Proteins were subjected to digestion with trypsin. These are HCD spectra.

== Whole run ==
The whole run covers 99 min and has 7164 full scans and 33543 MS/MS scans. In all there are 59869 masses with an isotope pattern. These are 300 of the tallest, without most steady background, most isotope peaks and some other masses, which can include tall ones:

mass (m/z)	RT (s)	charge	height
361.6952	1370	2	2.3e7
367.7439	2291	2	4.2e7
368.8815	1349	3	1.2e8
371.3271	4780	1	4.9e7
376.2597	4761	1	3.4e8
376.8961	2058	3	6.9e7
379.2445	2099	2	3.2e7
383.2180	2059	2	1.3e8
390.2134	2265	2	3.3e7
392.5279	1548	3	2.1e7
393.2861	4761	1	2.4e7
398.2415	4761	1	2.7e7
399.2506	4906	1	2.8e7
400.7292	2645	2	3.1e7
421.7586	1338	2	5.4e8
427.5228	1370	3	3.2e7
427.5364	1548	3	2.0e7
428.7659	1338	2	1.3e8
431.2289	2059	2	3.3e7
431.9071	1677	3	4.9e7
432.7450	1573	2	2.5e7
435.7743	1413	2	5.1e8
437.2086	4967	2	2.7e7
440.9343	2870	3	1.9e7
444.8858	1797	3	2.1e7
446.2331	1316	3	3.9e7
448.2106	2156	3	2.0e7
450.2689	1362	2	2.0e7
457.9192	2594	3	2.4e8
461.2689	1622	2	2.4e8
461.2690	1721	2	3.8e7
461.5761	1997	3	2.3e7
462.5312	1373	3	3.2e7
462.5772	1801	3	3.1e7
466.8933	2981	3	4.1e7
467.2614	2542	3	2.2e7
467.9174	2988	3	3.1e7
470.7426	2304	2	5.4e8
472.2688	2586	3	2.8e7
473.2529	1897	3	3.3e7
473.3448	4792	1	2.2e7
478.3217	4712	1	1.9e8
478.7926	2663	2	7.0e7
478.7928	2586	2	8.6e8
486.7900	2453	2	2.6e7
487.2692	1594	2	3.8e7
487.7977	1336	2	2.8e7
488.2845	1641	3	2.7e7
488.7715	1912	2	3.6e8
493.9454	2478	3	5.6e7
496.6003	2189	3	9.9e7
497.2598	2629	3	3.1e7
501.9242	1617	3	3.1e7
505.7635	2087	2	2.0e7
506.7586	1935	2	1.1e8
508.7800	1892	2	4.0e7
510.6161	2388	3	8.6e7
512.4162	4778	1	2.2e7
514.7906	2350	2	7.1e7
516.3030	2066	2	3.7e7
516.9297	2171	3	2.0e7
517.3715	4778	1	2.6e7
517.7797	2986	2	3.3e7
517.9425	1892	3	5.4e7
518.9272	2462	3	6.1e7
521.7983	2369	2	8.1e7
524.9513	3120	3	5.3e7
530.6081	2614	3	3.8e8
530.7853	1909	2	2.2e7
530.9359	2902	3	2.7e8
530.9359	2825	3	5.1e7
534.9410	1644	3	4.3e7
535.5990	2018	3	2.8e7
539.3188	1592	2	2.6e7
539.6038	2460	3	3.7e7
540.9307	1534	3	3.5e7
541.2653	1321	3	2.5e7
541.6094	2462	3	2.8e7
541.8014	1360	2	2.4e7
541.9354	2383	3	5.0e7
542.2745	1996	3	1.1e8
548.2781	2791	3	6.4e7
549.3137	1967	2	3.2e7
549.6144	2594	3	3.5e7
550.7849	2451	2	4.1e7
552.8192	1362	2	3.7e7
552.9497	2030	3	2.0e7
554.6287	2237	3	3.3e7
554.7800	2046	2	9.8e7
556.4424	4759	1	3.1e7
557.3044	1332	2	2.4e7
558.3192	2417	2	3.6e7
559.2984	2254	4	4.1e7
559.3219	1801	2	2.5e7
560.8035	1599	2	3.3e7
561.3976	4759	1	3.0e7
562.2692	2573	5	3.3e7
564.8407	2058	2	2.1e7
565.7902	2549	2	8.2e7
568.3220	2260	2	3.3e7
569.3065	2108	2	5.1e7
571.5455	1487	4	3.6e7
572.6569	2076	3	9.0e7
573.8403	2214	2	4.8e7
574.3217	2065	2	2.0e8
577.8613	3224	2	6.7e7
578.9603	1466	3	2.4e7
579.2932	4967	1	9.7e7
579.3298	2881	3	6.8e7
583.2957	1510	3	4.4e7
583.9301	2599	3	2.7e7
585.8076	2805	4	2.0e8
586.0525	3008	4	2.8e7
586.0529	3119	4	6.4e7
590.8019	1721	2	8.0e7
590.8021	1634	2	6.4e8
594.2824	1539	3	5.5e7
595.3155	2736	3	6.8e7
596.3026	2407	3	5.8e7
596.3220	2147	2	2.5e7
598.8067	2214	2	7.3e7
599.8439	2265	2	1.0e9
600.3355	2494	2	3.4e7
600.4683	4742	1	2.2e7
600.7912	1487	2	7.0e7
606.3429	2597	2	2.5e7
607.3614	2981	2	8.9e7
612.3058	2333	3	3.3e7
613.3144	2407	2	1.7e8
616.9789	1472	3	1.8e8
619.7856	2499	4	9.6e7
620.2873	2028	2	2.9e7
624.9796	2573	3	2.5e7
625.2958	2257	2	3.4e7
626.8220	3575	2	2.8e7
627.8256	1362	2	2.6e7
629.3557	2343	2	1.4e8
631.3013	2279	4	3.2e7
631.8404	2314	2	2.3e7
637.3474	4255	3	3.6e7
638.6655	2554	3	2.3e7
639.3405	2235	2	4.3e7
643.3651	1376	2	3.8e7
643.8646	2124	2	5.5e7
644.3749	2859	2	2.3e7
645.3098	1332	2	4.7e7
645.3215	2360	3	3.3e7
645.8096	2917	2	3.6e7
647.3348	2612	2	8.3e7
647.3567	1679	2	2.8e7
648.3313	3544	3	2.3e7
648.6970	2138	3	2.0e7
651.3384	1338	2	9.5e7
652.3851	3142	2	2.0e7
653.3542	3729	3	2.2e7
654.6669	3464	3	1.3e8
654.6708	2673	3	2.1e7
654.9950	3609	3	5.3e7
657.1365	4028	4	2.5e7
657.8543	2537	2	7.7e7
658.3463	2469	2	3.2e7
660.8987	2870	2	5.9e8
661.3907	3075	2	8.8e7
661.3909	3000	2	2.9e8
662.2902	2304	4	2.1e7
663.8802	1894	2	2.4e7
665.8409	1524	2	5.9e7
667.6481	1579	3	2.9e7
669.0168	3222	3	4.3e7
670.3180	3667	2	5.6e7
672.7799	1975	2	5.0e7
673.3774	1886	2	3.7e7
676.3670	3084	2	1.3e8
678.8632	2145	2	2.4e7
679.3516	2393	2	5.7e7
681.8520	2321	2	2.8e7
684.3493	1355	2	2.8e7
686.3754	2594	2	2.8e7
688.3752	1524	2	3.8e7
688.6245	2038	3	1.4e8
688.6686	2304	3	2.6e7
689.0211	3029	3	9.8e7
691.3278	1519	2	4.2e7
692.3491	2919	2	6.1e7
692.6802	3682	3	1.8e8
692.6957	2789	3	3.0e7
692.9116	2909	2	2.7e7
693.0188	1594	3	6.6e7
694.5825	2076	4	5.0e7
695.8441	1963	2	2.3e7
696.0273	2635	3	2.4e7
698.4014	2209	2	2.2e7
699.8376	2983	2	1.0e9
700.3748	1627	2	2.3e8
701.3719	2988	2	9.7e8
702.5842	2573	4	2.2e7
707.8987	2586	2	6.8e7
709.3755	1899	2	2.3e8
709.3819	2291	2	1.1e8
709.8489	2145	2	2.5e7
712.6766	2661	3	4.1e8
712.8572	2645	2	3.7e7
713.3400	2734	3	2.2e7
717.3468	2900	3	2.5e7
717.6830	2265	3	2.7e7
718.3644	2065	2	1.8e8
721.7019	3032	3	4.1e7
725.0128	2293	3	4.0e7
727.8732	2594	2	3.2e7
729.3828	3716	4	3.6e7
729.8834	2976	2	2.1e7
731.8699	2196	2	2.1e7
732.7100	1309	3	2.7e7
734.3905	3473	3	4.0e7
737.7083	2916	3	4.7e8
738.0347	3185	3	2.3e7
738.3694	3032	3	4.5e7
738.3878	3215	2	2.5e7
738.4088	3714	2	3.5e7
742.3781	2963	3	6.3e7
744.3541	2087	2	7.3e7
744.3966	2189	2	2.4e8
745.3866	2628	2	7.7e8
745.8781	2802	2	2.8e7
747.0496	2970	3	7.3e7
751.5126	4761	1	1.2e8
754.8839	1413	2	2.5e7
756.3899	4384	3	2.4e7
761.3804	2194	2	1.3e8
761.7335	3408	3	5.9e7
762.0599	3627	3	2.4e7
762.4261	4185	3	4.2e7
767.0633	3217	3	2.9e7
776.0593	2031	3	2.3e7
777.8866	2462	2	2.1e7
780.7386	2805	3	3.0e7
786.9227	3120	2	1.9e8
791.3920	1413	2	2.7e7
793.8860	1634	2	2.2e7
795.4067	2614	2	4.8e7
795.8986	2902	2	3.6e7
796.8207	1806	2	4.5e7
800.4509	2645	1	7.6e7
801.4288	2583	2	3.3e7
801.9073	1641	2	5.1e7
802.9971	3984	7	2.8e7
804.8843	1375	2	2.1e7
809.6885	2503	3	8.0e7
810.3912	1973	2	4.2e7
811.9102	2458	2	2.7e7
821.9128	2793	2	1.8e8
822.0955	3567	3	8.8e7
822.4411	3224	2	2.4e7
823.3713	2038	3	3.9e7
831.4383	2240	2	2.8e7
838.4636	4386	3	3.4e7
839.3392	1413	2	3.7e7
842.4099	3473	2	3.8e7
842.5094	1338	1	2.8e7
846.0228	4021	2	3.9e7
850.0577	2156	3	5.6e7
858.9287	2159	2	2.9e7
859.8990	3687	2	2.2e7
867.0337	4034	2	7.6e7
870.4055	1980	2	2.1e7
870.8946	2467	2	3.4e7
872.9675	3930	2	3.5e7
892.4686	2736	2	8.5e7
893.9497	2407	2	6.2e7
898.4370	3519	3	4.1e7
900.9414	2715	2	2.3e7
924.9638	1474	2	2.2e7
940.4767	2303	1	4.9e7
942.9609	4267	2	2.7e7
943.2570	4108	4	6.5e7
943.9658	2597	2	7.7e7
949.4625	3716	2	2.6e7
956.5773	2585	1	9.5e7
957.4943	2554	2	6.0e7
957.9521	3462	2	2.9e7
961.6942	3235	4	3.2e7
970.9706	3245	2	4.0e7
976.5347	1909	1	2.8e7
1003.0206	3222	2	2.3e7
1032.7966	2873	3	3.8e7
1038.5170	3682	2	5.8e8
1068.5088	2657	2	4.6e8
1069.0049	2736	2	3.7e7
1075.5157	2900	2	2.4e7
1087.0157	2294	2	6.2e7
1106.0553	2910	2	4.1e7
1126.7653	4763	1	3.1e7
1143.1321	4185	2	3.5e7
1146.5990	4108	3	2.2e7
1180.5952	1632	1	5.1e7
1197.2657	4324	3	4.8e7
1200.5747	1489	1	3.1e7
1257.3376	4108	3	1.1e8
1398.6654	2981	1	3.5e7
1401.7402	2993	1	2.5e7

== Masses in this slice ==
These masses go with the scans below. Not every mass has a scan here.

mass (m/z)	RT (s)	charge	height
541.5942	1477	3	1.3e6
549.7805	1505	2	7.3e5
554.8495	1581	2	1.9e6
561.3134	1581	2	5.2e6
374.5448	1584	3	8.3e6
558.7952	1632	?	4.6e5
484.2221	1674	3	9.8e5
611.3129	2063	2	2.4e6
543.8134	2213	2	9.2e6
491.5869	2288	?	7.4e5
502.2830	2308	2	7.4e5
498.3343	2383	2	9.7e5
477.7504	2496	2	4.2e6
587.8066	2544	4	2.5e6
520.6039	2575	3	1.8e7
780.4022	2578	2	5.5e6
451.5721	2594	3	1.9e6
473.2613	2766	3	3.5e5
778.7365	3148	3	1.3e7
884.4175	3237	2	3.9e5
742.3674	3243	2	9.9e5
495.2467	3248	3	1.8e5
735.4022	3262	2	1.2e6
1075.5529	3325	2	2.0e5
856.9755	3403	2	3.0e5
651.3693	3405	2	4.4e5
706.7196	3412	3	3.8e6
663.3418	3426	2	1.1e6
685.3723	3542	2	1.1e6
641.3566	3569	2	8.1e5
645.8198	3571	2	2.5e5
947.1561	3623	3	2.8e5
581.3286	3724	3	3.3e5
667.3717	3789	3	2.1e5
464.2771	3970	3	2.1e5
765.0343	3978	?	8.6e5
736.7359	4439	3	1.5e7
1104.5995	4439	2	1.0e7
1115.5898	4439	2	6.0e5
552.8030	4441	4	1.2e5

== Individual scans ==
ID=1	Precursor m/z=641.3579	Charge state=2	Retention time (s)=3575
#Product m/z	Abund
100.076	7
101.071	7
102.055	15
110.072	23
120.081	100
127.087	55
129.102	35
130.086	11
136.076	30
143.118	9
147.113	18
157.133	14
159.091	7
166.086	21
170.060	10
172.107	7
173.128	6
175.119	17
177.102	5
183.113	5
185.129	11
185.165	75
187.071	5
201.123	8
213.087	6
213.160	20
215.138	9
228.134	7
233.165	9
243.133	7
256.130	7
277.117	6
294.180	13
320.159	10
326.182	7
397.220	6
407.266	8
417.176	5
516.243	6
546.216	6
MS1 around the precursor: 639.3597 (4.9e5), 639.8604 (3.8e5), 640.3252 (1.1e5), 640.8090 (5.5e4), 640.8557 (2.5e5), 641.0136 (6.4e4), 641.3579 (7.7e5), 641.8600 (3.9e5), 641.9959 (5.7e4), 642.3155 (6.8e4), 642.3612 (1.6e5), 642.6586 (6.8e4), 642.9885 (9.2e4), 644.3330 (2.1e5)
What each peak is: {"y(1)": 147.113, "y(2)": 294.180, "y(3)": 407.266, "b(2)": 213.160, "y(1)-H2O": 129.102, "y(1)-NH3": 130.086, "a(2)": 185.165, "immonium E": 102.055, "immonium F": 120.081}
Candidate sequences:
  VIEGFETVLFK (90%)

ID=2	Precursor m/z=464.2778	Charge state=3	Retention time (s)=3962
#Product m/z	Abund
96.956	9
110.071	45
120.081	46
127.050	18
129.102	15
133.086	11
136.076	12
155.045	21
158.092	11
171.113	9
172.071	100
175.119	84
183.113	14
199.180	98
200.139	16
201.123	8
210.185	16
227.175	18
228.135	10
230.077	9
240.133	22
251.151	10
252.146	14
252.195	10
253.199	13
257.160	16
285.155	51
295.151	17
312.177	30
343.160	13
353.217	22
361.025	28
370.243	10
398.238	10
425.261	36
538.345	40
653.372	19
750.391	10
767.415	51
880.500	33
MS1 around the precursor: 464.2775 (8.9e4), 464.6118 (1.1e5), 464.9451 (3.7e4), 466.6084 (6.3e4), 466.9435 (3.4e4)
What each peak is: {"y(1)": 175.119, "y(2)": 312.177, "y(3)": 425.261, "y(4)": 538.345, "y(5)": 653.372, "y(6)": 767.415, "y(7)": 880.500, "b(2)": 227.175, "b(4)": 398.238, "y(1)-NH3": 158.092, "y(2)-NH3": 295.151, "y(6)-NH3": 750.391, "a(2)": 199.180, "a(4)": 370.243, "LG internal": 171.113, "GN internal": 172.071, "NL-CO internal": 200.139, "NL internal": 228.135, "ND internal": 230.077, "LH internal": 251.151, "LGN internal": 285.155, "LND internal": 343.160, "immonium H": 110.071}
Candidate sequences:
  LLGNLLNDILHR (99%)

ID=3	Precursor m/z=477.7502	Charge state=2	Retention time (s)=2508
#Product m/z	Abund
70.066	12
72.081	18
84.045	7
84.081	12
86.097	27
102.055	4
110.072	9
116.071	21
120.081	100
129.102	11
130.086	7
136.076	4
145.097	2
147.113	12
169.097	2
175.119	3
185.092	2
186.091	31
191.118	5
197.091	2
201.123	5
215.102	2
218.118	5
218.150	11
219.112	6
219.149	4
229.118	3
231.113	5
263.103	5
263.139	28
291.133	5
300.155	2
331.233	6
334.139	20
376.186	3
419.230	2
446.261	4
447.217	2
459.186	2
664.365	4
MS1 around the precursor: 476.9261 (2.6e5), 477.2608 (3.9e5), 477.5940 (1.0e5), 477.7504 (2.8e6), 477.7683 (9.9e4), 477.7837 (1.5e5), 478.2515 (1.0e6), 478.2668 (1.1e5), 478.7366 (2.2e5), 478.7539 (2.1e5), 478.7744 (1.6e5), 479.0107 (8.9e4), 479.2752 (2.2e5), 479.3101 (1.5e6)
What each peak is: {"y(1)": 147.113, "y(2)": 218.150, "y(4)": 446.261, "b(2)": 263.103, "y(1)-H2O": 129.102, "y(1)-NH3": 130.086, "y(2)-NH3": 201.123, "VEA internal": 300.155, "FVE internal": 376.186, "immonium V": 72.081, "immonium E-H2O": 84.045, "immonium K-NH3": 84.081, "immonium E": 102.055, "immonium F": 120.081}
Candidate sequences:
  FDVFVEAK (65%)
  anything else (35%)

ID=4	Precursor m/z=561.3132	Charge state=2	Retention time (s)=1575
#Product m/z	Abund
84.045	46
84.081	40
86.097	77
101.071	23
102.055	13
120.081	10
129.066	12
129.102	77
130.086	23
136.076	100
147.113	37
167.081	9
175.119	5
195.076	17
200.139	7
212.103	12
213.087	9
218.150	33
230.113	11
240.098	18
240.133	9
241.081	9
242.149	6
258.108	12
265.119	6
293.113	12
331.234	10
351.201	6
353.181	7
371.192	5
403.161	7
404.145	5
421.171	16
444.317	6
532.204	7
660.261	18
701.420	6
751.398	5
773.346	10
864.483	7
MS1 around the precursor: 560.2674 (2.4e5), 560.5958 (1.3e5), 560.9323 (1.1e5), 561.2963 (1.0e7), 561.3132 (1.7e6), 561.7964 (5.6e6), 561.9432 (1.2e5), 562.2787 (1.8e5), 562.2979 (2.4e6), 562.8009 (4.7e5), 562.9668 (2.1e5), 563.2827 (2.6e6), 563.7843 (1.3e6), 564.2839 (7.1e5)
What each peak is: {"y(1)": 147.113, "y(3)": 351.201, "y(7)": 751.398, "y(8)": 864.483, "y(1)-H2O": 129.102, "y(1)-NH3": 130.086, "b(2)-H2O": 240.133, "a(1)": 102.055, "immonium E-H2O": 84.045, "immonium K-NH3": 84.081, "immonium L/I": 86.097, "immonium F": 120.081}
Candidate sequences:
  EKLTEGLGFK (90%)
Further peaks fit a co-eluting peptide: QEYEQLIAK (2+, m/z 561.29): y(2) 218.150, b(2) 258.108, y(3) 331.234, b(3) 421.171, y(4) 444.317, y(6) 701.420

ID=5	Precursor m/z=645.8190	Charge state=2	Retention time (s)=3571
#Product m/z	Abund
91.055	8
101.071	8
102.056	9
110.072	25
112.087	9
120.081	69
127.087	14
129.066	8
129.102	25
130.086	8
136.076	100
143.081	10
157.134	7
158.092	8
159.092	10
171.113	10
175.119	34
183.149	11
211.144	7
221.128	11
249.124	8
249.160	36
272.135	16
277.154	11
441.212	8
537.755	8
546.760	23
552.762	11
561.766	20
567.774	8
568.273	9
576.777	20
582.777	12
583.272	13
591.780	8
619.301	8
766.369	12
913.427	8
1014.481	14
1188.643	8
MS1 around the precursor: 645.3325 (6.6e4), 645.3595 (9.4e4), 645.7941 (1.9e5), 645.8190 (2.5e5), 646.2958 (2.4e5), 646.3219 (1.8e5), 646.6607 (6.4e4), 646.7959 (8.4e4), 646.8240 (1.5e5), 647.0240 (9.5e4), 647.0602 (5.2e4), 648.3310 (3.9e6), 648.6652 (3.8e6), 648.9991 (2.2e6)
What each peak is: {"y(1)": 175.119, "y(5)": 619.301, "y(6)": 766.369, "y(7)": 913.427, "y(8)": 1014.481, "b(2)": 277.154, "y(1)-NH3": 158.092, "y(2)-NH3": 272.135, "a(2)": 249.160, "LG internal": 171.113, "TF-CO internal": 221.128, "TF internal": 249.124, "immonium R-NH3": 112.087, "immonium F": 120.081, "immonium Y": 136.076}
Candidate sequences:
  YLTFFC(cam)LGNR (99%)

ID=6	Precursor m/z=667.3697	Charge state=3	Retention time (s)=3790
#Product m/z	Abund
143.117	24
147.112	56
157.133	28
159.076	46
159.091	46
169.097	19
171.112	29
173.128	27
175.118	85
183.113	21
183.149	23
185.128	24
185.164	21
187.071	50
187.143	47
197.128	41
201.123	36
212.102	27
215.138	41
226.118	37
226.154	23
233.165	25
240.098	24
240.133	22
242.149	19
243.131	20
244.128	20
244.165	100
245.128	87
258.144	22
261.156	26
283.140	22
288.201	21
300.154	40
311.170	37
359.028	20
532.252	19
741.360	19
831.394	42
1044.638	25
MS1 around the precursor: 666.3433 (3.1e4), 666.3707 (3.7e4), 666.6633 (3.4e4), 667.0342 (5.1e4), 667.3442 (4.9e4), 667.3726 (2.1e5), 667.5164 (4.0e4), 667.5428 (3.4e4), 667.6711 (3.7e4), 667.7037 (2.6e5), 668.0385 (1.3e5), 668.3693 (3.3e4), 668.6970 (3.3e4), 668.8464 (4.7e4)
What each peak is: {"y(1)": 147.112, "y(2)": 244.165, "b(4)": 532.252, "b(7)": 831.394, "y(2)-H2O": 226.154}
Candidate sequences:
  RIDM(ox)IEGLEQIAGLSIPK as its M+1 isotope (50%)
  anything else (50%)

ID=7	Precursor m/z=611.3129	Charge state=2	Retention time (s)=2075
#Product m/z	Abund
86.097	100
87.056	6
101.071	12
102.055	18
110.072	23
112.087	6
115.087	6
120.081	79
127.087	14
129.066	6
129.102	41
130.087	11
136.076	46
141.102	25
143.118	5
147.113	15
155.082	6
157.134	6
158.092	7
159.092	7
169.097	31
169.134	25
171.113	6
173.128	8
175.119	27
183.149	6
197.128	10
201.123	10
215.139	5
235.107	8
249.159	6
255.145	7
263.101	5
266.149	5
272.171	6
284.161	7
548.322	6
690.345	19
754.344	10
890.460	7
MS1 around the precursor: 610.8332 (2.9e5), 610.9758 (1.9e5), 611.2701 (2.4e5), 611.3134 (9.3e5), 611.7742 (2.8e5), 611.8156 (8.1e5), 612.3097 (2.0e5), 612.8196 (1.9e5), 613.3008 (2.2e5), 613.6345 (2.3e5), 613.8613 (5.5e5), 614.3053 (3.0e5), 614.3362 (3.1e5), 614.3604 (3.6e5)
What each peak is: {"y(1)": 147.113, "y(6)": 754.344, "b(2)": 169.097, "y(1)-H2O": 129.102, "y(1)-NH3": 130.087, "y(6)-CH4SO": 690.345, "y(8)-CH4SO": 890.460, "a(2)": 141.102, "PV-CO internal": 169.134, "SL-CO internal": 173.128, "PV internal": 197.128, "SL internal": 201.123, "PVS-H2O internal": 266.149, "PVS internal": 284.161, "immonium L/I": 86.097, "immonium F": 120.081}
Candidate sequences:
  APVSLPM(ox)DTFK (40%)
  anything else (60%)

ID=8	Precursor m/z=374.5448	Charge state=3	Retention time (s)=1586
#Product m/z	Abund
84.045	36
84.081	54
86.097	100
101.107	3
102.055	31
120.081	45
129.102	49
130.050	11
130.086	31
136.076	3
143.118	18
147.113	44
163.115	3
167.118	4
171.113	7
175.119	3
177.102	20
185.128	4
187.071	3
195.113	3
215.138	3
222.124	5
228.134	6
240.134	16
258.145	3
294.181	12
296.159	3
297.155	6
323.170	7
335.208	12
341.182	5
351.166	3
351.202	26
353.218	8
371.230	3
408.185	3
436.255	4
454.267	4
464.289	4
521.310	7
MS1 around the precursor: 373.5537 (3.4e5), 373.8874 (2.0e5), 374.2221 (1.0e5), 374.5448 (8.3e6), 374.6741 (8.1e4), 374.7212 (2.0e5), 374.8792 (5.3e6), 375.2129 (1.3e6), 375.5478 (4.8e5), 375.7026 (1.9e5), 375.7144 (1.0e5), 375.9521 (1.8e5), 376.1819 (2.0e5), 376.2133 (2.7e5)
What each peak is: {"y(1)": 147.113, "y(2)": 294.181, "y(3)": 351.202, "y(4)": 464.289, "y(5)": 521.310, "b(2)": 258.145, "b(3)": 371.230, "y(1)-H2O": 129.102, "y(1)-NH3": 130.086, "b(2)-H2O": 240.134, "b(3)-H2O": 353.218, "b(4)-H2O": 454.267, "a(1)": 102.055, "GL-CO internal": 143.118, "GL internal": 171.113, "EG internal": 187.071, "LT internal": 215.138, "GLG internal": 228.134, "immonium E-H2O": 84.045, "immonium K-NH3": 84.081, "immonium L/I": 86.097, "immonium K": 101.107, "immonium F": 120.081}
Candidate sequences:
  EKLTEGLGFK (99%)

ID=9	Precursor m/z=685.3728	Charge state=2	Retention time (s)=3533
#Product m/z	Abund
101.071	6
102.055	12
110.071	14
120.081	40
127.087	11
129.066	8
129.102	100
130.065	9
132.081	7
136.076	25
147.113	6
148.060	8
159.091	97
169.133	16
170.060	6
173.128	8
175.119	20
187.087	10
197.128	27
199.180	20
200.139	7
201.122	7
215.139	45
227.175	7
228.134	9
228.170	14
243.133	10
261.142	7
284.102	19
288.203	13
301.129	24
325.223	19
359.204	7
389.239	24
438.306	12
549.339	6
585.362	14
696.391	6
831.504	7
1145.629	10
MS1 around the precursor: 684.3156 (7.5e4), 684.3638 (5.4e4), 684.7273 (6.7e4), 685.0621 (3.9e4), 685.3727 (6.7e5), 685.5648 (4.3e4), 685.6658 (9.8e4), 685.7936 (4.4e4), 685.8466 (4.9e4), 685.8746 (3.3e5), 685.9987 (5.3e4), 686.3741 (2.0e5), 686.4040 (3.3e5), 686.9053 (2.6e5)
What each peak is: {"y(1)": 148.060, "y(2)": 261.142, "y(3)": 389.239, "y(5)": 585.362, "b(2)": 243.133, "y(6)-H2O": 696.391, "a(1)": 102.055, "a(2)": 215.139, "PVK internal": 325.223, "PVKL internal": 438.306, "immonium W": 159.091}
Candidate sequences:
  EIWNIEPVKLE (99%)

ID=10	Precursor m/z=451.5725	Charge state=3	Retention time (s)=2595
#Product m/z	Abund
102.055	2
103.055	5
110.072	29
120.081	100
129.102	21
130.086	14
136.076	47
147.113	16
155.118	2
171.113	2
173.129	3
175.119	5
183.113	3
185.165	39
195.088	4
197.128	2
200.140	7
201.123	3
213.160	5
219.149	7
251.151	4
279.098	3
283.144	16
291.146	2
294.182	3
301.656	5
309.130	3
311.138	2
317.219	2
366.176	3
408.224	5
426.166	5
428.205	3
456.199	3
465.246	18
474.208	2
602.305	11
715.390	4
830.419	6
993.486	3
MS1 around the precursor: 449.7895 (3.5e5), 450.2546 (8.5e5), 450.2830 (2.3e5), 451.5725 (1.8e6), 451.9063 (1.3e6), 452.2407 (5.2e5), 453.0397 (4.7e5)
What each peak is: {"y(1)": 147.113, "y(2)": 294.182, "y(4)": 408.224, "y(5)": 465.246, "y(6)": 602.305, "y(6) 2+": 301.656, "y(7)": 715.390, "y(8)": 830.419, "y(9)": 993.486, "b(2)": 213.160, "y(1)-H2O": 129.102, "y(1)-NH3": 130.086, "a(2)": 185.165, "HG internal": 195.088, "LH internal": 251.151, "YD internal": 279.098, "FY-CO internal": 283.144, "HGGG internal": 309.130, "FY internal": 311.138, "DLH internal": 366.176, "FYD internal": 426.166, "immonium H": 110.072, "immonium F": 120.081, "immonium Y": 136.076}
Candidate sequences:
  LVFYDLHGGGFK (99%)

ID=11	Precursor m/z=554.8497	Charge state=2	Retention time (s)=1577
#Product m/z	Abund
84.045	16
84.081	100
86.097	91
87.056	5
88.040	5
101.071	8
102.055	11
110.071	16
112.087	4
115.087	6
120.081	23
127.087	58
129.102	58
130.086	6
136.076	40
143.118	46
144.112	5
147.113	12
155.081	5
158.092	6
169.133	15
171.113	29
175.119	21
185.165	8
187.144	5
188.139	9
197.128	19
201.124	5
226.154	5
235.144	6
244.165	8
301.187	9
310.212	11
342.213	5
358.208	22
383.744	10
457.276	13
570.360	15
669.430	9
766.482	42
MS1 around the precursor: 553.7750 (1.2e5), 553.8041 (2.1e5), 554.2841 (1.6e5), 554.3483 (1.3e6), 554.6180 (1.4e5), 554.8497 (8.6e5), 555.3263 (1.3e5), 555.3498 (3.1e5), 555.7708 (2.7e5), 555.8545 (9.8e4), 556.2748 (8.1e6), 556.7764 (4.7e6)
What each peak is: {"y(1)": 147.113, "y(2)": 244.165, "y(4)": 457.276, "y(5)": 570.360, "y(6)": 669.430, "y(7)": 766.482, "y(7) 2+": 383.744, "y(1)-NH3": 130.086, "a(2)": 201.124, "immonium L/I": 86.097}
Candidate sequences:
  VEIPVLGRPK as its M+1 isotope (75%)
  anything else (25%)

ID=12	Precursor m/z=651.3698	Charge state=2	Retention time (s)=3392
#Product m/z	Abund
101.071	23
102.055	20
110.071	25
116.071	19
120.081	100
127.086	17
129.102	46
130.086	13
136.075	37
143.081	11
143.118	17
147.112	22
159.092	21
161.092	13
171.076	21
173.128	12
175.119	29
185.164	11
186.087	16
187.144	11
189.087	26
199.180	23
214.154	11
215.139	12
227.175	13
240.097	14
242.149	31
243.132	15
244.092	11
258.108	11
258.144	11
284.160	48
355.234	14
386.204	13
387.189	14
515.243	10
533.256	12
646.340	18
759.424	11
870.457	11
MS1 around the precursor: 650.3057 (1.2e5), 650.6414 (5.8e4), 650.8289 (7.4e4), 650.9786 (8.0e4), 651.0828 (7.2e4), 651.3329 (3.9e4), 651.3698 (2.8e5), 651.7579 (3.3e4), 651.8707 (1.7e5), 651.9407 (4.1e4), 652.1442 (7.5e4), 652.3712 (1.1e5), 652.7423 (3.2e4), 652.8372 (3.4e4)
What each peak is: {"y(1)": 147.112, "y(4)": 533.256, "y(5)": 646.340, "y(6)": 759.424, "b(2)": 189.087, "y(1)-H2O": 129.102, "y(1)-NH3": 130.086, "y(2)-H2O": 258.144, "y(3)-H2O": 386.204, "y(3)-NH3": 387.189, "y(4)-H2O": 515.243, "y(7)-NH3": 870.457, "b(2)-H2O": 171.076, "b(3)-H2O": 284.160, "a(2)": 161.092, "IIQ internal": 355.234, "immonium Q": 101.071, "immonium E": 102.055}
Candidate sequences:
  STIIQILEQEK (99%)

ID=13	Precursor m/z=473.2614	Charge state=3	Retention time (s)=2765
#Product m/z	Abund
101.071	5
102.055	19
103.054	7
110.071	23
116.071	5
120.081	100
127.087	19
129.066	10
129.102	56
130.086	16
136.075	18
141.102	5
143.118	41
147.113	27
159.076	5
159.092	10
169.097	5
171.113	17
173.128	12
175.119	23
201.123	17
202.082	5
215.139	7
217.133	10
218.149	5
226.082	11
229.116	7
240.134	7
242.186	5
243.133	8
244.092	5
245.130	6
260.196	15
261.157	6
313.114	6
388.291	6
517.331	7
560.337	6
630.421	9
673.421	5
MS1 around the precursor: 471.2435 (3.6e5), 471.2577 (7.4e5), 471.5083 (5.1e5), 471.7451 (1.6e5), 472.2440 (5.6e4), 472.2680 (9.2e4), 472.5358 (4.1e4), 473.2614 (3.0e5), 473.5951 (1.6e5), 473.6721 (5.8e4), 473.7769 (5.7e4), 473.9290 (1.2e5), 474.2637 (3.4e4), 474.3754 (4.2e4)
What each peak is: -
Candidate sequences: no confident match

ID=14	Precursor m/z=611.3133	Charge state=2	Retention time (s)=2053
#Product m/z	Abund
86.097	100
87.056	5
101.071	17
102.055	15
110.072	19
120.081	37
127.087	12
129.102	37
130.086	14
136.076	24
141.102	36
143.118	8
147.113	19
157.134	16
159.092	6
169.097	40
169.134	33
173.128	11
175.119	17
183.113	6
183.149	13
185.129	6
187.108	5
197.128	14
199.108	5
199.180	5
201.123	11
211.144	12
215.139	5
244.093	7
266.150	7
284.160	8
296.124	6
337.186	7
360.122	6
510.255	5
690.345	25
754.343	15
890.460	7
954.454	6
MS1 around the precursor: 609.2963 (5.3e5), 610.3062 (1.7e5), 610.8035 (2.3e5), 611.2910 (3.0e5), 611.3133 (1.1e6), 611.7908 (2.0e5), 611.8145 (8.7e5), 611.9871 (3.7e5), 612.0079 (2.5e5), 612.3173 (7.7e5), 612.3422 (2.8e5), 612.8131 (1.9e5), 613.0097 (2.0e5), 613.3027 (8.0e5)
What each peak is: {"y(1)": 147.113, "y(4)": 510.255, "y(6)": 754.343, "y(8)": 954.454, "b(2)": 169.097, "y(1)-H2O": 129.102, "y(1)-NH3": 130.086, "y(6)-CH4SO": 690.345, "y(8)-CH4SO": 890.460, "b(4)-H2O": 337.186, "a(2)": 141.102, "PV-CO internal": 169.134, "SL-CO internal": 173.128, "SL-H2O internal": 183.113, "LP-CO internal": 183.149, "VS internal": 187.108, "PV internal": 197.128, "SL internal": 201.123, "LP internal": 211.144, "PVS-H2O internal": 266.150, "PVS internal": 284.160, "PM(ox)D internal": 360.122, "immonium L/I": 86.097, "immonium F": 120.081}
Candidate sequences:
  APVSLPM(ox)DTFK (90%)
  APVSLP(ox)MDTFK (5%)
Too few site-determining ions to place the modification firmly.

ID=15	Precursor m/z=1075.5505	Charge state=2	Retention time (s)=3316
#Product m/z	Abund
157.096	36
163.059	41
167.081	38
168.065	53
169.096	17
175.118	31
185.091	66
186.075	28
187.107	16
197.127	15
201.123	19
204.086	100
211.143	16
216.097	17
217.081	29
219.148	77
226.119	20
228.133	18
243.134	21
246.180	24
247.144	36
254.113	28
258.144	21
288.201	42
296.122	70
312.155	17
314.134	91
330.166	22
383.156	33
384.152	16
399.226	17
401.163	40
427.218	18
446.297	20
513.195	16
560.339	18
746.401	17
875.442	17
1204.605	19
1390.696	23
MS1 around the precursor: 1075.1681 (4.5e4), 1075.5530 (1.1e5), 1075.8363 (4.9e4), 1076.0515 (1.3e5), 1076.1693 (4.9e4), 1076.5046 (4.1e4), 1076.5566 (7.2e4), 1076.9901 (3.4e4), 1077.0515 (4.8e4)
What each peak is: {"y(2)": 246.180, "y(4)": 446.297, "y(5)": 560.339, "y(7)": 746.401, "y(8)": 875.442, "y(11)": 1204.605, "y(13)": 1390.696, "b(2)": 247.144, "a(2)": 219.148}
Candidate sequences:
  FVSPSEISVDTIEGENTVVK (90%)

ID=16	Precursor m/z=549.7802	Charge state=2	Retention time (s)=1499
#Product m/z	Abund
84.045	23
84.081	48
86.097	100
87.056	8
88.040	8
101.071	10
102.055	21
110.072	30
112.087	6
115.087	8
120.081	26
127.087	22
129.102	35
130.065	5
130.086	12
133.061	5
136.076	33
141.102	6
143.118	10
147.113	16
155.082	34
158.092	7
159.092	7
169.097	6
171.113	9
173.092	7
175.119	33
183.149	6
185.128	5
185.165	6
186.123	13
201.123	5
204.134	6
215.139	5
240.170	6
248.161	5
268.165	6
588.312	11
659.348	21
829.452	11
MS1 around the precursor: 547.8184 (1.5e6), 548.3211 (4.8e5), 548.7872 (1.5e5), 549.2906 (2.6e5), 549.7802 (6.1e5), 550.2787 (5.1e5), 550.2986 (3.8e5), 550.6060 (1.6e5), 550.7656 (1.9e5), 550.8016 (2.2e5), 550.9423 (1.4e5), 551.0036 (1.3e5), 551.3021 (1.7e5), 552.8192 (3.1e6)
What each peak is: {"y(1)": 175.119, "y(5)": 588.312, "y(6)": 659.348, "y(8)": 829.452, "y(1)-NH3": 158.092, "PGI internal": 268.165, "immonium L/I": 86.097, "immonium N": 87.056, "immonium D": 88.040, "immonium R-NH3": 112.087}
Candidate sequences:
  GDPGIAALNDR (90%)

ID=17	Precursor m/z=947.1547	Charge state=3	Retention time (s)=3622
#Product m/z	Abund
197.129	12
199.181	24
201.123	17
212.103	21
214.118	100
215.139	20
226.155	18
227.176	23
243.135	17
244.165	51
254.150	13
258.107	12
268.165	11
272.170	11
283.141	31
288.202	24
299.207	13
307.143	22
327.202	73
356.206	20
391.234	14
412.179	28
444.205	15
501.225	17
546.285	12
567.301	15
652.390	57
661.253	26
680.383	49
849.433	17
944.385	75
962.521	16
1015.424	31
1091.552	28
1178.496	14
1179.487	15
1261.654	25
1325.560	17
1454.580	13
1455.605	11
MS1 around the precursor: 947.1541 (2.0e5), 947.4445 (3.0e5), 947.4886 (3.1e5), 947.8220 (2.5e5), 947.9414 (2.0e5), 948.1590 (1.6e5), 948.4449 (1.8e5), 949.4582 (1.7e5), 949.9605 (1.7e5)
What each peak is: {"y(2)": 244.165, "y(3)": 391.234, "y(7)": 849.433, "b(3)": 356.206, "b(5)": 567.301, "b(6)": 680.383, "b(9)": 962.521, "b(10)": 1091.552, "b(10) 2+": 546.285, "b(12)": 1261.654, "y(2)-H2O": 226.155, "a(6)": 652.390, "IPG internal": 268.165, "PGQ internal": 283.141, "PGQE internal": 412.179}
Candidate sequences:
  AQRPNIPGQELGITSDEALSLEEFPK (90%)

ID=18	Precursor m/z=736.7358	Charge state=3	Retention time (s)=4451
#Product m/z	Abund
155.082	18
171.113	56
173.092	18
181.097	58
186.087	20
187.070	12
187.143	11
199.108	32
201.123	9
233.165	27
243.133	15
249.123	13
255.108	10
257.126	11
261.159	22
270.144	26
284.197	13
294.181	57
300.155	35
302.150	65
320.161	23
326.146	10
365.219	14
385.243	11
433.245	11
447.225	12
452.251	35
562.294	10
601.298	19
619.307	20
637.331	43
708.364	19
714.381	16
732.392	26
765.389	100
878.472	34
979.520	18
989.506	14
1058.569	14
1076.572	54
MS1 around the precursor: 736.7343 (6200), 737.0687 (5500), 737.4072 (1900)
What each peak is: {"y(2)": 294.181, "y(3)": 365.219, "y(4)": 452.251, "y(6)": 637.331, "y(7)": 708.364, "y(8)": 765.389, "y(9)": 878.472, "y(10)": 979.520, "y(11)": 1076.572, "b(2)": 173.092, "b(3)": 320.161, "b(4)": 433.245, "b(6)": 619.307, "b(7)": 732.392, "y(11)-H2O": 1058.569, "b(2)-H2O": 155.082, "b(3)-H2O": 302.150, "b(6)-H2O": 601.298, "b(7)-H2O": 714.381, "GI internal": 171.113, "PT-H2O internal": 181.097, "GQ internal": 186.087, "EG internal": 187.070, "PT internal": 199.108, "IS internal": 201.123, "FL-CO internal": 233.165, "LE internal": 243.133, "TF internal": 249.123, "AGQ internal": 257.126, "FL internal": 261.159, "GII internal": 284.197, "LEG internal": 300.155, "FLEG internal": 447.225}
Candidate sequences:
  ATFLEGIISSLPTLGAGQSAFK (99%)

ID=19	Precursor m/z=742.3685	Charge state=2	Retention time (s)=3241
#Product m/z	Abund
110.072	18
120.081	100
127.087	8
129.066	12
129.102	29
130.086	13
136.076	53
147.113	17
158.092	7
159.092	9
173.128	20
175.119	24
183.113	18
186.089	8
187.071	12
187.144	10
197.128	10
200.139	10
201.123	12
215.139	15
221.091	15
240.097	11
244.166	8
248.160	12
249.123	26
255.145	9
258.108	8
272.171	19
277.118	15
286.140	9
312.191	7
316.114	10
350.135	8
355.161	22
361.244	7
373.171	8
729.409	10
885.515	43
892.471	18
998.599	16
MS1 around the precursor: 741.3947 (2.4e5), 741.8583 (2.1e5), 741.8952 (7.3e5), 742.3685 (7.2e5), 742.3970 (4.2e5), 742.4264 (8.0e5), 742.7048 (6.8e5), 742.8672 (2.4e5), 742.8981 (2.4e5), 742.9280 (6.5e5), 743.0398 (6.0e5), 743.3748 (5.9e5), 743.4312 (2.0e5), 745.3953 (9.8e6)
What each peak is: {"y(1)": 175.119, "y(2)": 272.171, "y(6)": 729.409, "y(7)": 892.471, "b(2)": 221.091, "b(3)": 350.135, "y(1)-NH3": 158.092, "y(2)-NH3": 255.145, "GEE internal": 316.114, "immonium Y": 136.076}
Candidate sequences:
  YGEEIYC(cam)AIIPR (99%)

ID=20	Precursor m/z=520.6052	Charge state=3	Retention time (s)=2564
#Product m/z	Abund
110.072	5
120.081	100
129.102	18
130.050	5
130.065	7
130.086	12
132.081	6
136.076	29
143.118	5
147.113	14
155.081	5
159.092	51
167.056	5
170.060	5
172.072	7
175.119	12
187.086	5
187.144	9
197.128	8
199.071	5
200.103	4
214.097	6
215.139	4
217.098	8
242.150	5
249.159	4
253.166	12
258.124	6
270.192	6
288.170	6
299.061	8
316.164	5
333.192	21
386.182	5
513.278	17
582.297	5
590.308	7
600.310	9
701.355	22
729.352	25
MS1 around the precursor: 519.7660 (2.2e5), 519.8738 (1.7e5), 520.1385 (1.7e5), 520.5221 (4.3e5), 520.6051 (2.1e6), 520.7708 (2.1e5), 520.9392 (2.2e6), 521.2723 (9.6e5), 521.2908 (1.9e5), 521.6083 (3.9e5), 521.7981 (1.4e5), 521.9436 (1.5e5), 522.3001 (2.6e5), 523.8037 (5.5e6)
What each peak is: {"y(1)": 147.113, "y(2)": 333.192, "y(4)": 590.308, "b(2)": 270.192, "b(4)": 513.278, "b(5)": 600.310, "b(6)": 729.352, "y(1)-H2O": 129.102, "y(1)-NH3": 130.086, "y(2)-NH3": 316.164, "b(2)-NH3": 253.166, "b(5)-H2O": 582.297, "a(6)": 701.355, "QAW internal": 386.182, "immonium W": 159.092}
Candidate sequences:
  LRQDSELQAWWK (85%)
  anything else (15%)

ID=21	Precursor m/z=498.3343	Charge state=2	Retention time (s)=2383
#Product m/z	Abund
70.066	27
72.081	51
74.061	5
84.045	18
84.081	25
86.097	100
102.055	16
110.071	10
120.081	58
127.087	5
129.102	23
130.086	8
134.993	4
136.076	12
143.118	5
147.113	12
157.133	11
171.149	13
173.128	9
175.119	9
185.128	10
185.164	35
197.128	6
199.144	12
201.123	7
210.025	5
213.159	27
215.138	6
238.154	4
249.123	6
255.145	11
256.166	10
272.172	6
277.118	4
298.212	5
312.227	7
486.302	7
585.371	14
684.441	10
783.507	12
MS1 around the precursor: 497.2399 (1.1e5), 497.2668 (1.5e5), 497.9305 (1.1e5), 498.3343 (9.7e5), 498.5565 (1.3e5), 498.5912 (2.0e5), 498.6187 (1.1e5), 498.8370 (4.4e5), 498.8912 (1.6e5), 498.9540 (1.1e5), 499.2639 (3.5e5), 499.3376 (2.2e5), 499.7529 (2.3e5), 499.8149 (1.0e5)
What each peak is: {"y(1)": 175.119, "y(2)": 272.172, "y(4)": 486.302, "y(5)": 585.371, "y(6)": 684.441, "y(7)": 783.507, "b(2)": 213.159, "b(3)": 312.227, "y(2)-NH3": 255.145, "a(2)": 185.164, "VV-CO internal": 171.149, "IT-H2O internal": 197.128, "VV internal": 199.144, "IT internal": 215.138, "VVV internal": 298.212, "immonium P": 70.066, "immonium V": 72.081, "immonium T": 74.061, "immonium L/I": 86.097}
Candidate sequences:
  LVVVVITPR (99%)

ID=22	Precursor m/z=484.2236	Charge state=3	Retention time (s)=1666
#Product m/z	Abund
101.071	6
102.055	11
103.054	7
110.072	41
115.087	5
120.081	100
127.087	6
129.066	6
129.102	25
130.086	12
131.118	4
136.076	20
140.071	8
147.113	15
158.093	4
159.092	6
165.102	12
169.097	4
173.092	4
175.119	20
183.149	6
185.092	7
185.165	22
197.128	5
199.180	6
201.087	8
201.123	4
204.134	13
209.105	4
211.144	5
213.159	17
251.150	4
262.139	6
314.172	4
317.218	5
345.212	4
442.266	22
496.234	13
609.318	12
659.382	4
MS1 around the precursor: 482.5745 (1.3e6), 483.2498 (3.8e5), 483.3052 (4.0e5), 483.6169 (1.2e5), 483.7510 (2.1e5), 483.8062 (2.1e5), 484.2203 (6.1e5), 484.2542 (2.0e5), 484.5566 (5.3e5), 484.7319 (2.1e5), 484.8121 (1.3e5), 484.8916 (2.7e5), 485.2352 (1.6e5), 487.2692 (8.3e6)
What each peak is: {"y(1)": 175.119, "y(3)": 496.234, "y(4)": 609.318, "y(1)-NH3": 158.093, "immonium Q": 101.071, "immonium H": 110.072, "immonium F": 120.081}
Candidate sequences:
  FQQDDAHIFC(pam)R (40%)
  QEC(cam)HDRKYEGK as its M+1 isotope (25%)
  anything else (35%)
The evidence is split between these peptides.

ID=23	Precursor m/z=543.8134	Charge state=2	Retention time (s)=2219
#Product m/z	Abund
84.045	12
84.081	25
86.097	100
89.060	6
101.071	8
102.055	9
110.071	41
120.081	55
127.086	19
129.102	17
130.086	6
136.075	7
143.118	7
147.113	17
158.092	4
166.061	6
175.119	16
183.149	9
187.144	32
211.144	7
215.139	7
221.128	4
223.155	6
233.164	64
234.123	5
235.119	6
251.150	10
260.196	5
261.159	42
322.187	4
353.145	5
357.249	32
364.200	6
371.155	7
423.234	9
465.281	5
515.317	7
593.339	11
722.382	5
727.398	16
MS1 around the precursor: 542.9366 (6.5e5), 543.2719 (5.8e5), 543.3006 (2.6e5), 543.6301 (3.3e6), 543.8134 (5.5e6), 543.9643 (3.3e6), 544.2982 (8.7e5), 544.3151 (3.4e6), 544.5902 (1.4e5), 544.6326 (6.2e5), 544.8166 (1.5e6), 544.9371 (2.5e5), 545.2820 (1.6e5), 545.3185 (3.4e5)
What each peak is: {"y(1)": 147.113, "y(2)": 260.196, "y(3)": 357.249, "y(5)": 515.317, "y(7)": 727.398, "y(7) 2+": 364.200, "b(2)": 261.159, "y(1)-H2O": 129.102, "y(1)-NH3": 130.086, "a(2)": 233.164, "PL-CO internal": 183.149, "PL internal": 211.144, "PDGT internal": 371.155, "immonium K-NH3": 84.081, "immonium L/I": 86.097, "immonium F": 120.081}
Candidate sequences:
  IFVPDGTPLK (99%)

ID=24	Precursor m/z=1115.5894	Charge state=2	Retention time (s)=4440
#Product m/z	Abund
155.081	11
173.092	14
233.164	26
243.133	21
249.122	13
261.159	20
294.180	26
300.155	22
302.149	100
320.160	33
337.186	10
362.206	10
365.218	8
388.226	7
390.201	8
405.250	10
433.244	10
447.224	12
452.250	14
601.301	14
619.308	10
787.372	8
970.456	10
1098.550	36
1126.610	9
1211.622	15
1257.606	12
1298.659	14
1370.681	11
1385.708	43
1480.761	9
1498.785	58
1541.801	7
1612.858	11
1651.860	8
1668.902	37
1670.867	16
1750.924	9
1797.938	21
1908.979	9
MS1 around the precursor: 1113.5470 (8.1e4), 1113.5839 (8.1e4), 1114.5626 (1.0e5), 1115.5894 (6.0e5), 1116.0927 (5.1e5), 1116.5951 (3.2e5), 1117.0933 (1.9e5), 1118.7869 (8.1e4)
What each peak is: -
Candidate sequences: no confident match

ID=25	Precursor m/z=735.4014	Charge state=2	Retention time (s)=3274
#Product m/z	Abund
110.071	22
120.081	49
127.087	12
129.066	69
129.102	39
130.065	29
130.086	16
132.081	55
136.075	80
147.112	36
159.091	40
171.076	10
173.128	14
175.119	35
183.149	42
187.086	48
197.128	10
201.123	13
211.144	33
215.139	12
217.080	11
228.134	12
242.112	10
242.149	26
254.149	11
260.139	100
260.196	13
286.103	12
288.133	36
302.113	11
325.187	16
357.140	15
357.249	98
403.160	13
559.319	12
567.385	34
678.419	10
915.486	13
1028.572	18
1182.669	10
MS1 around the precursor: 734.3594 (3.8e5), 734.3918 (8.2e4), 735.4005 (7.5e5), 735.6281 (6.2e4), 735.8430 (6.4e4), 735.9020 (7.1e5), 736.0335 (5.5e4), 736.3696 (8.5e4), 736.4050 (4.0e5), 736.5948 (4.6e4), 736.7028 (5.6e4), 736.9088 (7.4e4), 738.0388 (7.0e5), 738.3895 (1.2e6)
What each peak is: {"y(1)": 147.112, "y(2)": 260.196, "y(3)": 357.249, "y(5)": 567.385, "y(11)": 1182.669, "b(2)": 288.133, "b(3)": 403.160, "y(1)-H2O": 129.102, "y(1)-NH3": 130.086, "y(6)-NH3": 678.419, "a(2)": 260.139, "immonium W": 159.091}
Candidate sequences:
  TWDTSALQPLPLK (99%)

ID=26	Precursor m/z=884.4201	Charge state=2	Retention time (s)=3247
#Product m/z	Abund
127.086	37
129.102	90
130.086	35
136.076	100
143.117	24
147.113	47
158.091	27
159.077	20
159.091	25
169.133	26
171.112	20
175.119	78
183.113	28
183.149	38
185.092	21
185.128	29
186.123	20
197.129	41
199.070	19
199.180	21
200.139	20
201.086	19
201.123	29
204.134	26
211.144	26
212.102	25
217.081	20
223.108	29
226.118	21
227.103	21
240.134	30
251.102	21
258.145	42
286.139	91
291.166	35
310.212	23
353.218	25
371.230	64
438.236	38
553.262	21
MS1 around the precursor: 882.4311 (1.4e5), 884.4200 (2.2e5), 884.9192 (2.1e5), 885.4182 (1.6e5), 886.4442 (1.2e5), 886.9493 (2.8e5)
What each peak is: {"y(1)": 147.113, "y(2)": 204.134, "y(3)": 291.166, "y(4)": 438.236, "y(5)": 553.262, "b(3)": 286.139, "y(1)-H2O": 129.102, "y(1)-NH3": 130.086, "y(2)-H2O": 186.123, "a(2)": 201.123, "a(3)": 258.145}
Candidate sequences:
  LDGLLAEASSEEDFSGK (90%)

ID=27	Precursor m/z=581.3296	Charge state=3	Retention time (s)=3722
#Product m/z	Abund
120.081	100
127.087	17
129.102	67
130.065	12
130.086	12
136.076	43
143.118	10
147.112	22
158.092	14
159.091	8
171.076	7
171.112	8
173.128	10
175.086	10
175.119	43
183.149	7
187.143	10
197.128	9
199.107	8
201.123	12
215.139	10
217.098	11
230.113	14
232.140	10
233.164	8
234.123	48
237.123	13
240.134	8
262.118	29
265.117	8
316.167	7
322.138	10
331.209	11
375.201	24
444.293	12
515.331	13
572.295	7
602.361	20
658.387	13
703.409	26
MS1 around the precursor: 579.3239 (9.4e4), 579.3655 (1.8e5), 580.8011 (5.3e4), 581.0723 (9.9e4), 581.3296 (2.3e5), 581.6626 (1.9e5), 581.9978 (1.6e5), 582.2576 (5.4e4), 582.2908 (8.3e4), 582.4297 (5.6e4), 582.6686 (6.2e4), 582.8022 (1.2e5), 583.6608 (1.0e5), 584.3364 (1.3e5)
What each peak is: {"y(1)": 175.119, "y(2)": 232.140, "y(3)": 331.209, "y(4)": 444.293, "y(5)": 515.331, "y(6)": 602.361, "y(7)": 703.409, "y(1)-NH3": 158.092}
Candidate sequences:
  LKEPTLDEITSALVGR (90%)

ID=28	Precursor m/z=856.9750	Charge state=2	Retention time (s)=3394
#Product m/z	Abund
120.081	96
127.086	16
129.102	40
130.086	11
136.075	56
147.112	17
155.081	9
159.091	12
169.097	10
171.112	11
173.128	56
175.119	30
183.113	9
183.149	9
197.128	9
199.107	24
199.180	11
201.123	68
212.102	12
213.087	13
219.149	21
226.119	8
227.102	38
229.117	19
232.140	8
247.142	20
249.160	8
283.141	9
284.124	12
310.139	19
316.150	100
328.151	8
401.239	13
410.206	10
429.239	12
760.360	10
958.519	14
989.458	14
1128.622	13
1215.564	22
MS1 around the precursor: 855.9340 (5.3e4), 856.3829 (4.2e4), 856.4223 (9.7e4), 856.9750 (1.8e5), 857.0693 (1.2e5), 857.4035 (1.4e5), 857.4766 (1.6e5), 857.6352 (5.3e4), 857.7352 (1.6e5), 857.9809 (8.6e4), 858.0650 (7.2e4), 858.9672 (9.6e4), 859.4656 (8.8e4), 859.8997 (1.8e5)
What each peak is: -
Candidate sequences: no confident match

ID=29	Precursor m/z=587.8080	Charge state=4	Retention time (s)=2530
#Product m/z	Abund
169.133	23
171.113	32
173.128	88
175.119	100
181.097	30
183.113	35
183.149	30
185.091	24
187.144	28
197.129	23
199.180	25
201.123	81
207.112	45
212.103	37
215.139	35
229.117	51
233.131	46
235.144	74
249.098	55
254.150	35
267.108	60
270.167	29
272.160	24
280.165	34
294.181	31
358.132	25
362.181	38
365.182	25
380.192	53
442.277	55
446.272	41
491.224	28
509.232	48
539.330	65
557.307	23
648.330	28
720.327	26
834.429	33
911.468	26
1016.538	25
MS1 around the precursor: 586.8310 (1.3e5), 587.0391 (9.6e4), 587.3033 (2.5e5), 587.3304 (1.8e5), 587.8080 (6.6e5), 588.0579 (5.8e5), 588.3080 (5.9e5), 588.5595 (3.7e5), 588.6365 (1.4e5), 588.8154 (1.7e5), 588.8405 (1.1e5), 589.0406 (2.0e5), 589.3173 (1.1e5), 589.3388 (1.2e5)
What each peak is: {"y(3)": 446.272, "y(8)": 1016.538, "b(2)": 267.108, "b(3)": 380.192, "b(4)": 509.232, "b(6)": 720.327, "y(4)-NH3": 557.307, "b(2)-H2O": 249.098, "b(3)-H2O": 362.181, "b(4)-H2O": 491.224, "GLT-H2O internal": 254.150, "GLT internal": 272.160}
Candidate sequences:
  EHLEPNLEGLTVEEAIQNK(cam)K (35%)
  anything else (65%)

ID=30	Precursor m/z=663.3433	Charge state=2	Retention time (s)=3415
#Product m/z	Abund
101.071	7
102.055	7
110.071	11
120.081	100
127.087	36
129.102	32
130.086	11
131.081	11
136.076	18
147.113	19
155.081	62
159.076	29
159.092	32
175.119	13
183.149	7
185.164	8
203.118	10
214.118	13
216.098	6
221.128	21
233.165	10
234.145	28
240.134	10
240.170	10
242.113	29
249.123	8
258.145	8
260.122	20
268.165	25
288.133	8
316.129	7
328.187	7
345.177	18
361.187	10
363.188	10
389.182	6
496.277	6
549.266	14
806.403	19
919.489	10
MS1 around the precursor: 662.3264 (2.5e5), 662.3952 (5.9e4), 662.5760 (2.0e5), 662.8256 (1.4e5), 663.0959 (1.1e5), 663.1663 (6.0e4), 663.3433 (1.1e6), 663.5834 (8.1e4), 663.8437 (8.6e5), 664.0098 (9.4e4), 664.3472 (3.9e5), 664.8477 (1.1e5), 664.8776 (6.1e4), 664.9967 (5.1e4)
What each peak is: {"y(1)": 147.113, "y(2)": 234.145, "y(3)": 363.188, "y(4)": 549.266, "y(7)": 806.403, "y(8)": 919.489, "b(2)": 159.076, "b(3)": 260.122, "y(1)-H2O": 129.102, "y(1)-NH3": 130.086, "y(3)-H2O": 345.177, "b(3)-H2O": 242.113, "b(4)-H2O": 389.182, "a(2)": 131.081, "TF-CO internal": 221.128, "LGS-H2O internal": 240.134, "TF internal": 249.123, "LGS internal": 258.145, "WE-CO internal": 288.133, "WE internal": 316.129, "immonium E": 102.055, "immonium F": 120.081, "immonium W": 159.092}
Candidate sequences:
  TGTFLGSLWESK (99%)

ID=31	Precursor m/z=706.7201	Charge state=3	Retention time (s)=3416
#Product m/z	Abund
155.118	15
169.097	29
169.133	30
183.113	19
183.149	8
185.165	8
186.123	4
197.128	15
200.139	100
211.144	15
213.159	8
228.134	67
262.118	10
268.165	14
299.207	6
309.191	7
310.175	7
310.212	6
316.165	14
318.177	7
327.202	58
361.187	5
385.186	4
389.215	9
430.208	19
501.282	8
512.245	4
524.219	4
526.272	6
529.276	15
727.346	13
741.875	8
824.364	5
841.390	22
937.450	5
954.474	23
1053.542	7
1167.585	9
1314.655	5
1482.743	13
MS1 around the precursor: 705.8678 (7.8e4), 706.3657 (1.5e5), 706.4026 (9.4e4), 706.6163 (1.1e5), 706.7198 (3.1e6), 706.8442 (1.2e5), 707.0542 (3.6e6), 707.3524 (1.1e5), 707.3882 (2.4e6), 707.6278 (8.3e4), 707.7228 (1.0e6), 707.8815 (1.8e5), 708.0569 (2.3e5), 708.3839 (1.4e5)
What each peak is: {"y(3)": 318.177, "y(4)": 389.215, "y(5)": 526.272, "y(8)": 727.346, "y(9)": 841.390, "y(10)": 954.474, "y(11)": 1053.542, "y(12)": 1167.585, "y(13)": 1314.655, "y(15)": 1482.743, "y(15) 2+": 741.875, "b(2)": 228.134, "b(3)": 327.202, "y(9)-NH3": 824.364, "y(10)-NH3": 937.450, "b(3)-H2O": 309.191, "b(3)-NH3": 310.175, "a(2)": 200.139, "a(3)": 299.207, "PA internal": 169.097, "PV-CO internal": 169.133, "LP-CO internal": 183.149, "LV-CO internal": 185.165, "PV internal": 197.128, "LP internal": 211.144, "LV internal": 213.159, "FN internal": 262.118, "VPA internal": 268.165, "VLP internal": 310.212, "PAF internal": 316.165, "FNV internal": 361.187, "PAFN internal": 430.208, "PAFNV internal": 529.276}
Candidate sequences:
  NLVLPVPAFNVINGGSHAGNK (99%)

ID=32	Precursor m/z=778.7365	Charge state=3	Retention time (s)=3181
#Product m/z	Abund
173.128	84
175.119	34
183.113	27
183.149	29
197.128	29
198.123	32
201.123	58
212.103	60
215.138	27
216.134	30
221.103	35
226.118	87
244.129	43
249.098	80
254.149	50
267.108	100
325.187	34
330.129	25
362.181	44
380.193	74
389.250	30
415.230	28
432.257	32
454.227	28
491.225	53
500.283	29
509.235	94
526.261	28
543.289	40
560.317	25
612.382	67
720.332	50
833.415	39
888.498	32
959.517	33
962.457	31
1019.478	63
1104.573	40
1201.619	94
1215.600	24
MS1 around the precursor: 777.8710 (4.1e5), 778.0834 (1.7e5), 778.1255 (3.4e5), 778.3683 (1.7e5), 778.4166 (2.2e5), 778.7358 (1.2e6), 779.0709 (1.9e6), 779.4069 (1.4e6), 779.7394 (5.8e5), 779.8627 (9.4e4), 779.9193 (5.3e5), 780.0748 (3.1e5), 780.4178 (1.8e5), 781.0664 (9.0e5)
What each peak is: {"y(3)": 432.257, "y(4)": 560.317, "b(2)": 267.108, "b(3)": 380.193, "b(4)": 509.235, "b(6)": 720.332, "b(7)": 833.415, "b(8)": 962.457, "b(9)": 1019.478, "y(3)-NH3": 415.230, "y(4)-NH3": 543.289, "b(2)-H2O": 249.098, "b(3)-H2O": 362.181, "b(4)-H2O": 491.225, "b(11)-H2O": 1215.600, "TV-CO internal": 173.128, "TV-H2O internal": 183.113, "LT-H2O internal": 197.128, "TV internal": 201.123, "PN internal": 212.103, "LT internal": 215.138, "PNL internal": 325.187, "EEA internal": 330.129, "LEPN internal": 454.227}
Candidate sequences:
  EHLEPNLEGLTVEEAIQNK(carb)K (20%)
  EHLEPNLEGLTVEEAIQNKK(carb) (20%)
  anything else (60%)
Too few site-determining ions to place the modification firmly.

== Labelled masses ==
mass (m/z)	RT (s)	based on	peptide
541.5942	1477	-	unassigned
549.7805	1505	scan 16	GDPGIAALNDR
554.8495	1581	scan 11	VEIPVLGRPK as its M+1 isotope (uncertain)
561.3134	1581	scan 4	EKLTEGLGFK
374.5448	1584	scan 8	EKLTEGLGFK
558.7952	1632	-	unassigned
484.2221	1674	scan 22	FQQDDAHIFC(pam)R (only a guess)
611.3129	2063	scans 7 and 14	APVSLPM(ox)DTFK (site uncertain)
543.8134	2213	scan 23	IFVPDGTPLK
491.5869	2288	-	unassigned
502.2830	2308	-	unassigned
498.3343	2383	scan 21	LVVVVITPR
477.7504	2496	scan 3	FDVFVEAK (uncertain)
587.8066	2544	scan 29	EHLEPNLEGLTVEEAIQNK(cam)K (only a guess)
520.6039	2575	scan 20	LRQDSELQAWWK
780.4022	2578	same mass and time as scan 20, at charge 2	LRQDSELQAWWK
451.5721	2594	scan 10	LVFYDLHGGGFK
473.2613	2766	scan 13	unassigned
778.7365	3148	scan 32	EHLEPNLEGLTVEEAIQNK(carb)K (only a guess)
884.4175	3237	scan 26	LDGLLAEASSEEDFSGK
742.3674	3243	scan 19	YGEEIYC(cam)AIIPR
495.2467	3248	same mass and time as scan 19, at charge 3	YGEEIYC(cam)AIIPR
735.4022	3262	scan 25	TWDTSALQPLPLK
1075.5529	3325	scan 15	FVSPSEISVDTIEGENTVVK
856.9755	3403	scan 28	unassigned
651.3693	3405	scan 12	STIIQILEQEK
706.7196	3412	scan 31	NLVLPVPAFNVINGGSHAGNK
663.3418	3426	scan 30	TGTFLGSLWESK
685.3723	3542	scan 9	EIWNIEPVKLE
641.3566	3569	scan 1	VIEGFETVLFK
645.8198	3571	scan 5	YLTFFC(cam)LGNR
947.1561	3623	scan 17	AQRPNIPGQELGITSDEALSLEEFPK
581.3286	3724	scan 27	LKEPTLDEITSALVGR
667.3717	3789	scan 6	RIDM(ox)IEGLEQIAGLSIPK as its M+1 isotope (uncertain)
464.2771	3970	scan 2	LLGNLLNDILHR
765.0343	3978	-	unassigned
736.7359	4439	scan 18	ATFLEGIISSLPTLGAGQSAFK
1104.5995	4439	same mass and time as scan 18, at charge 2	ATFLEGIISSLPTLGAGQSAFK
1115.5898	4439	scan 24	unassigned
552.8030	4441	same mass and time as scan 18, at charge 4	ATFLEGIISSLPTLGAGQSAFK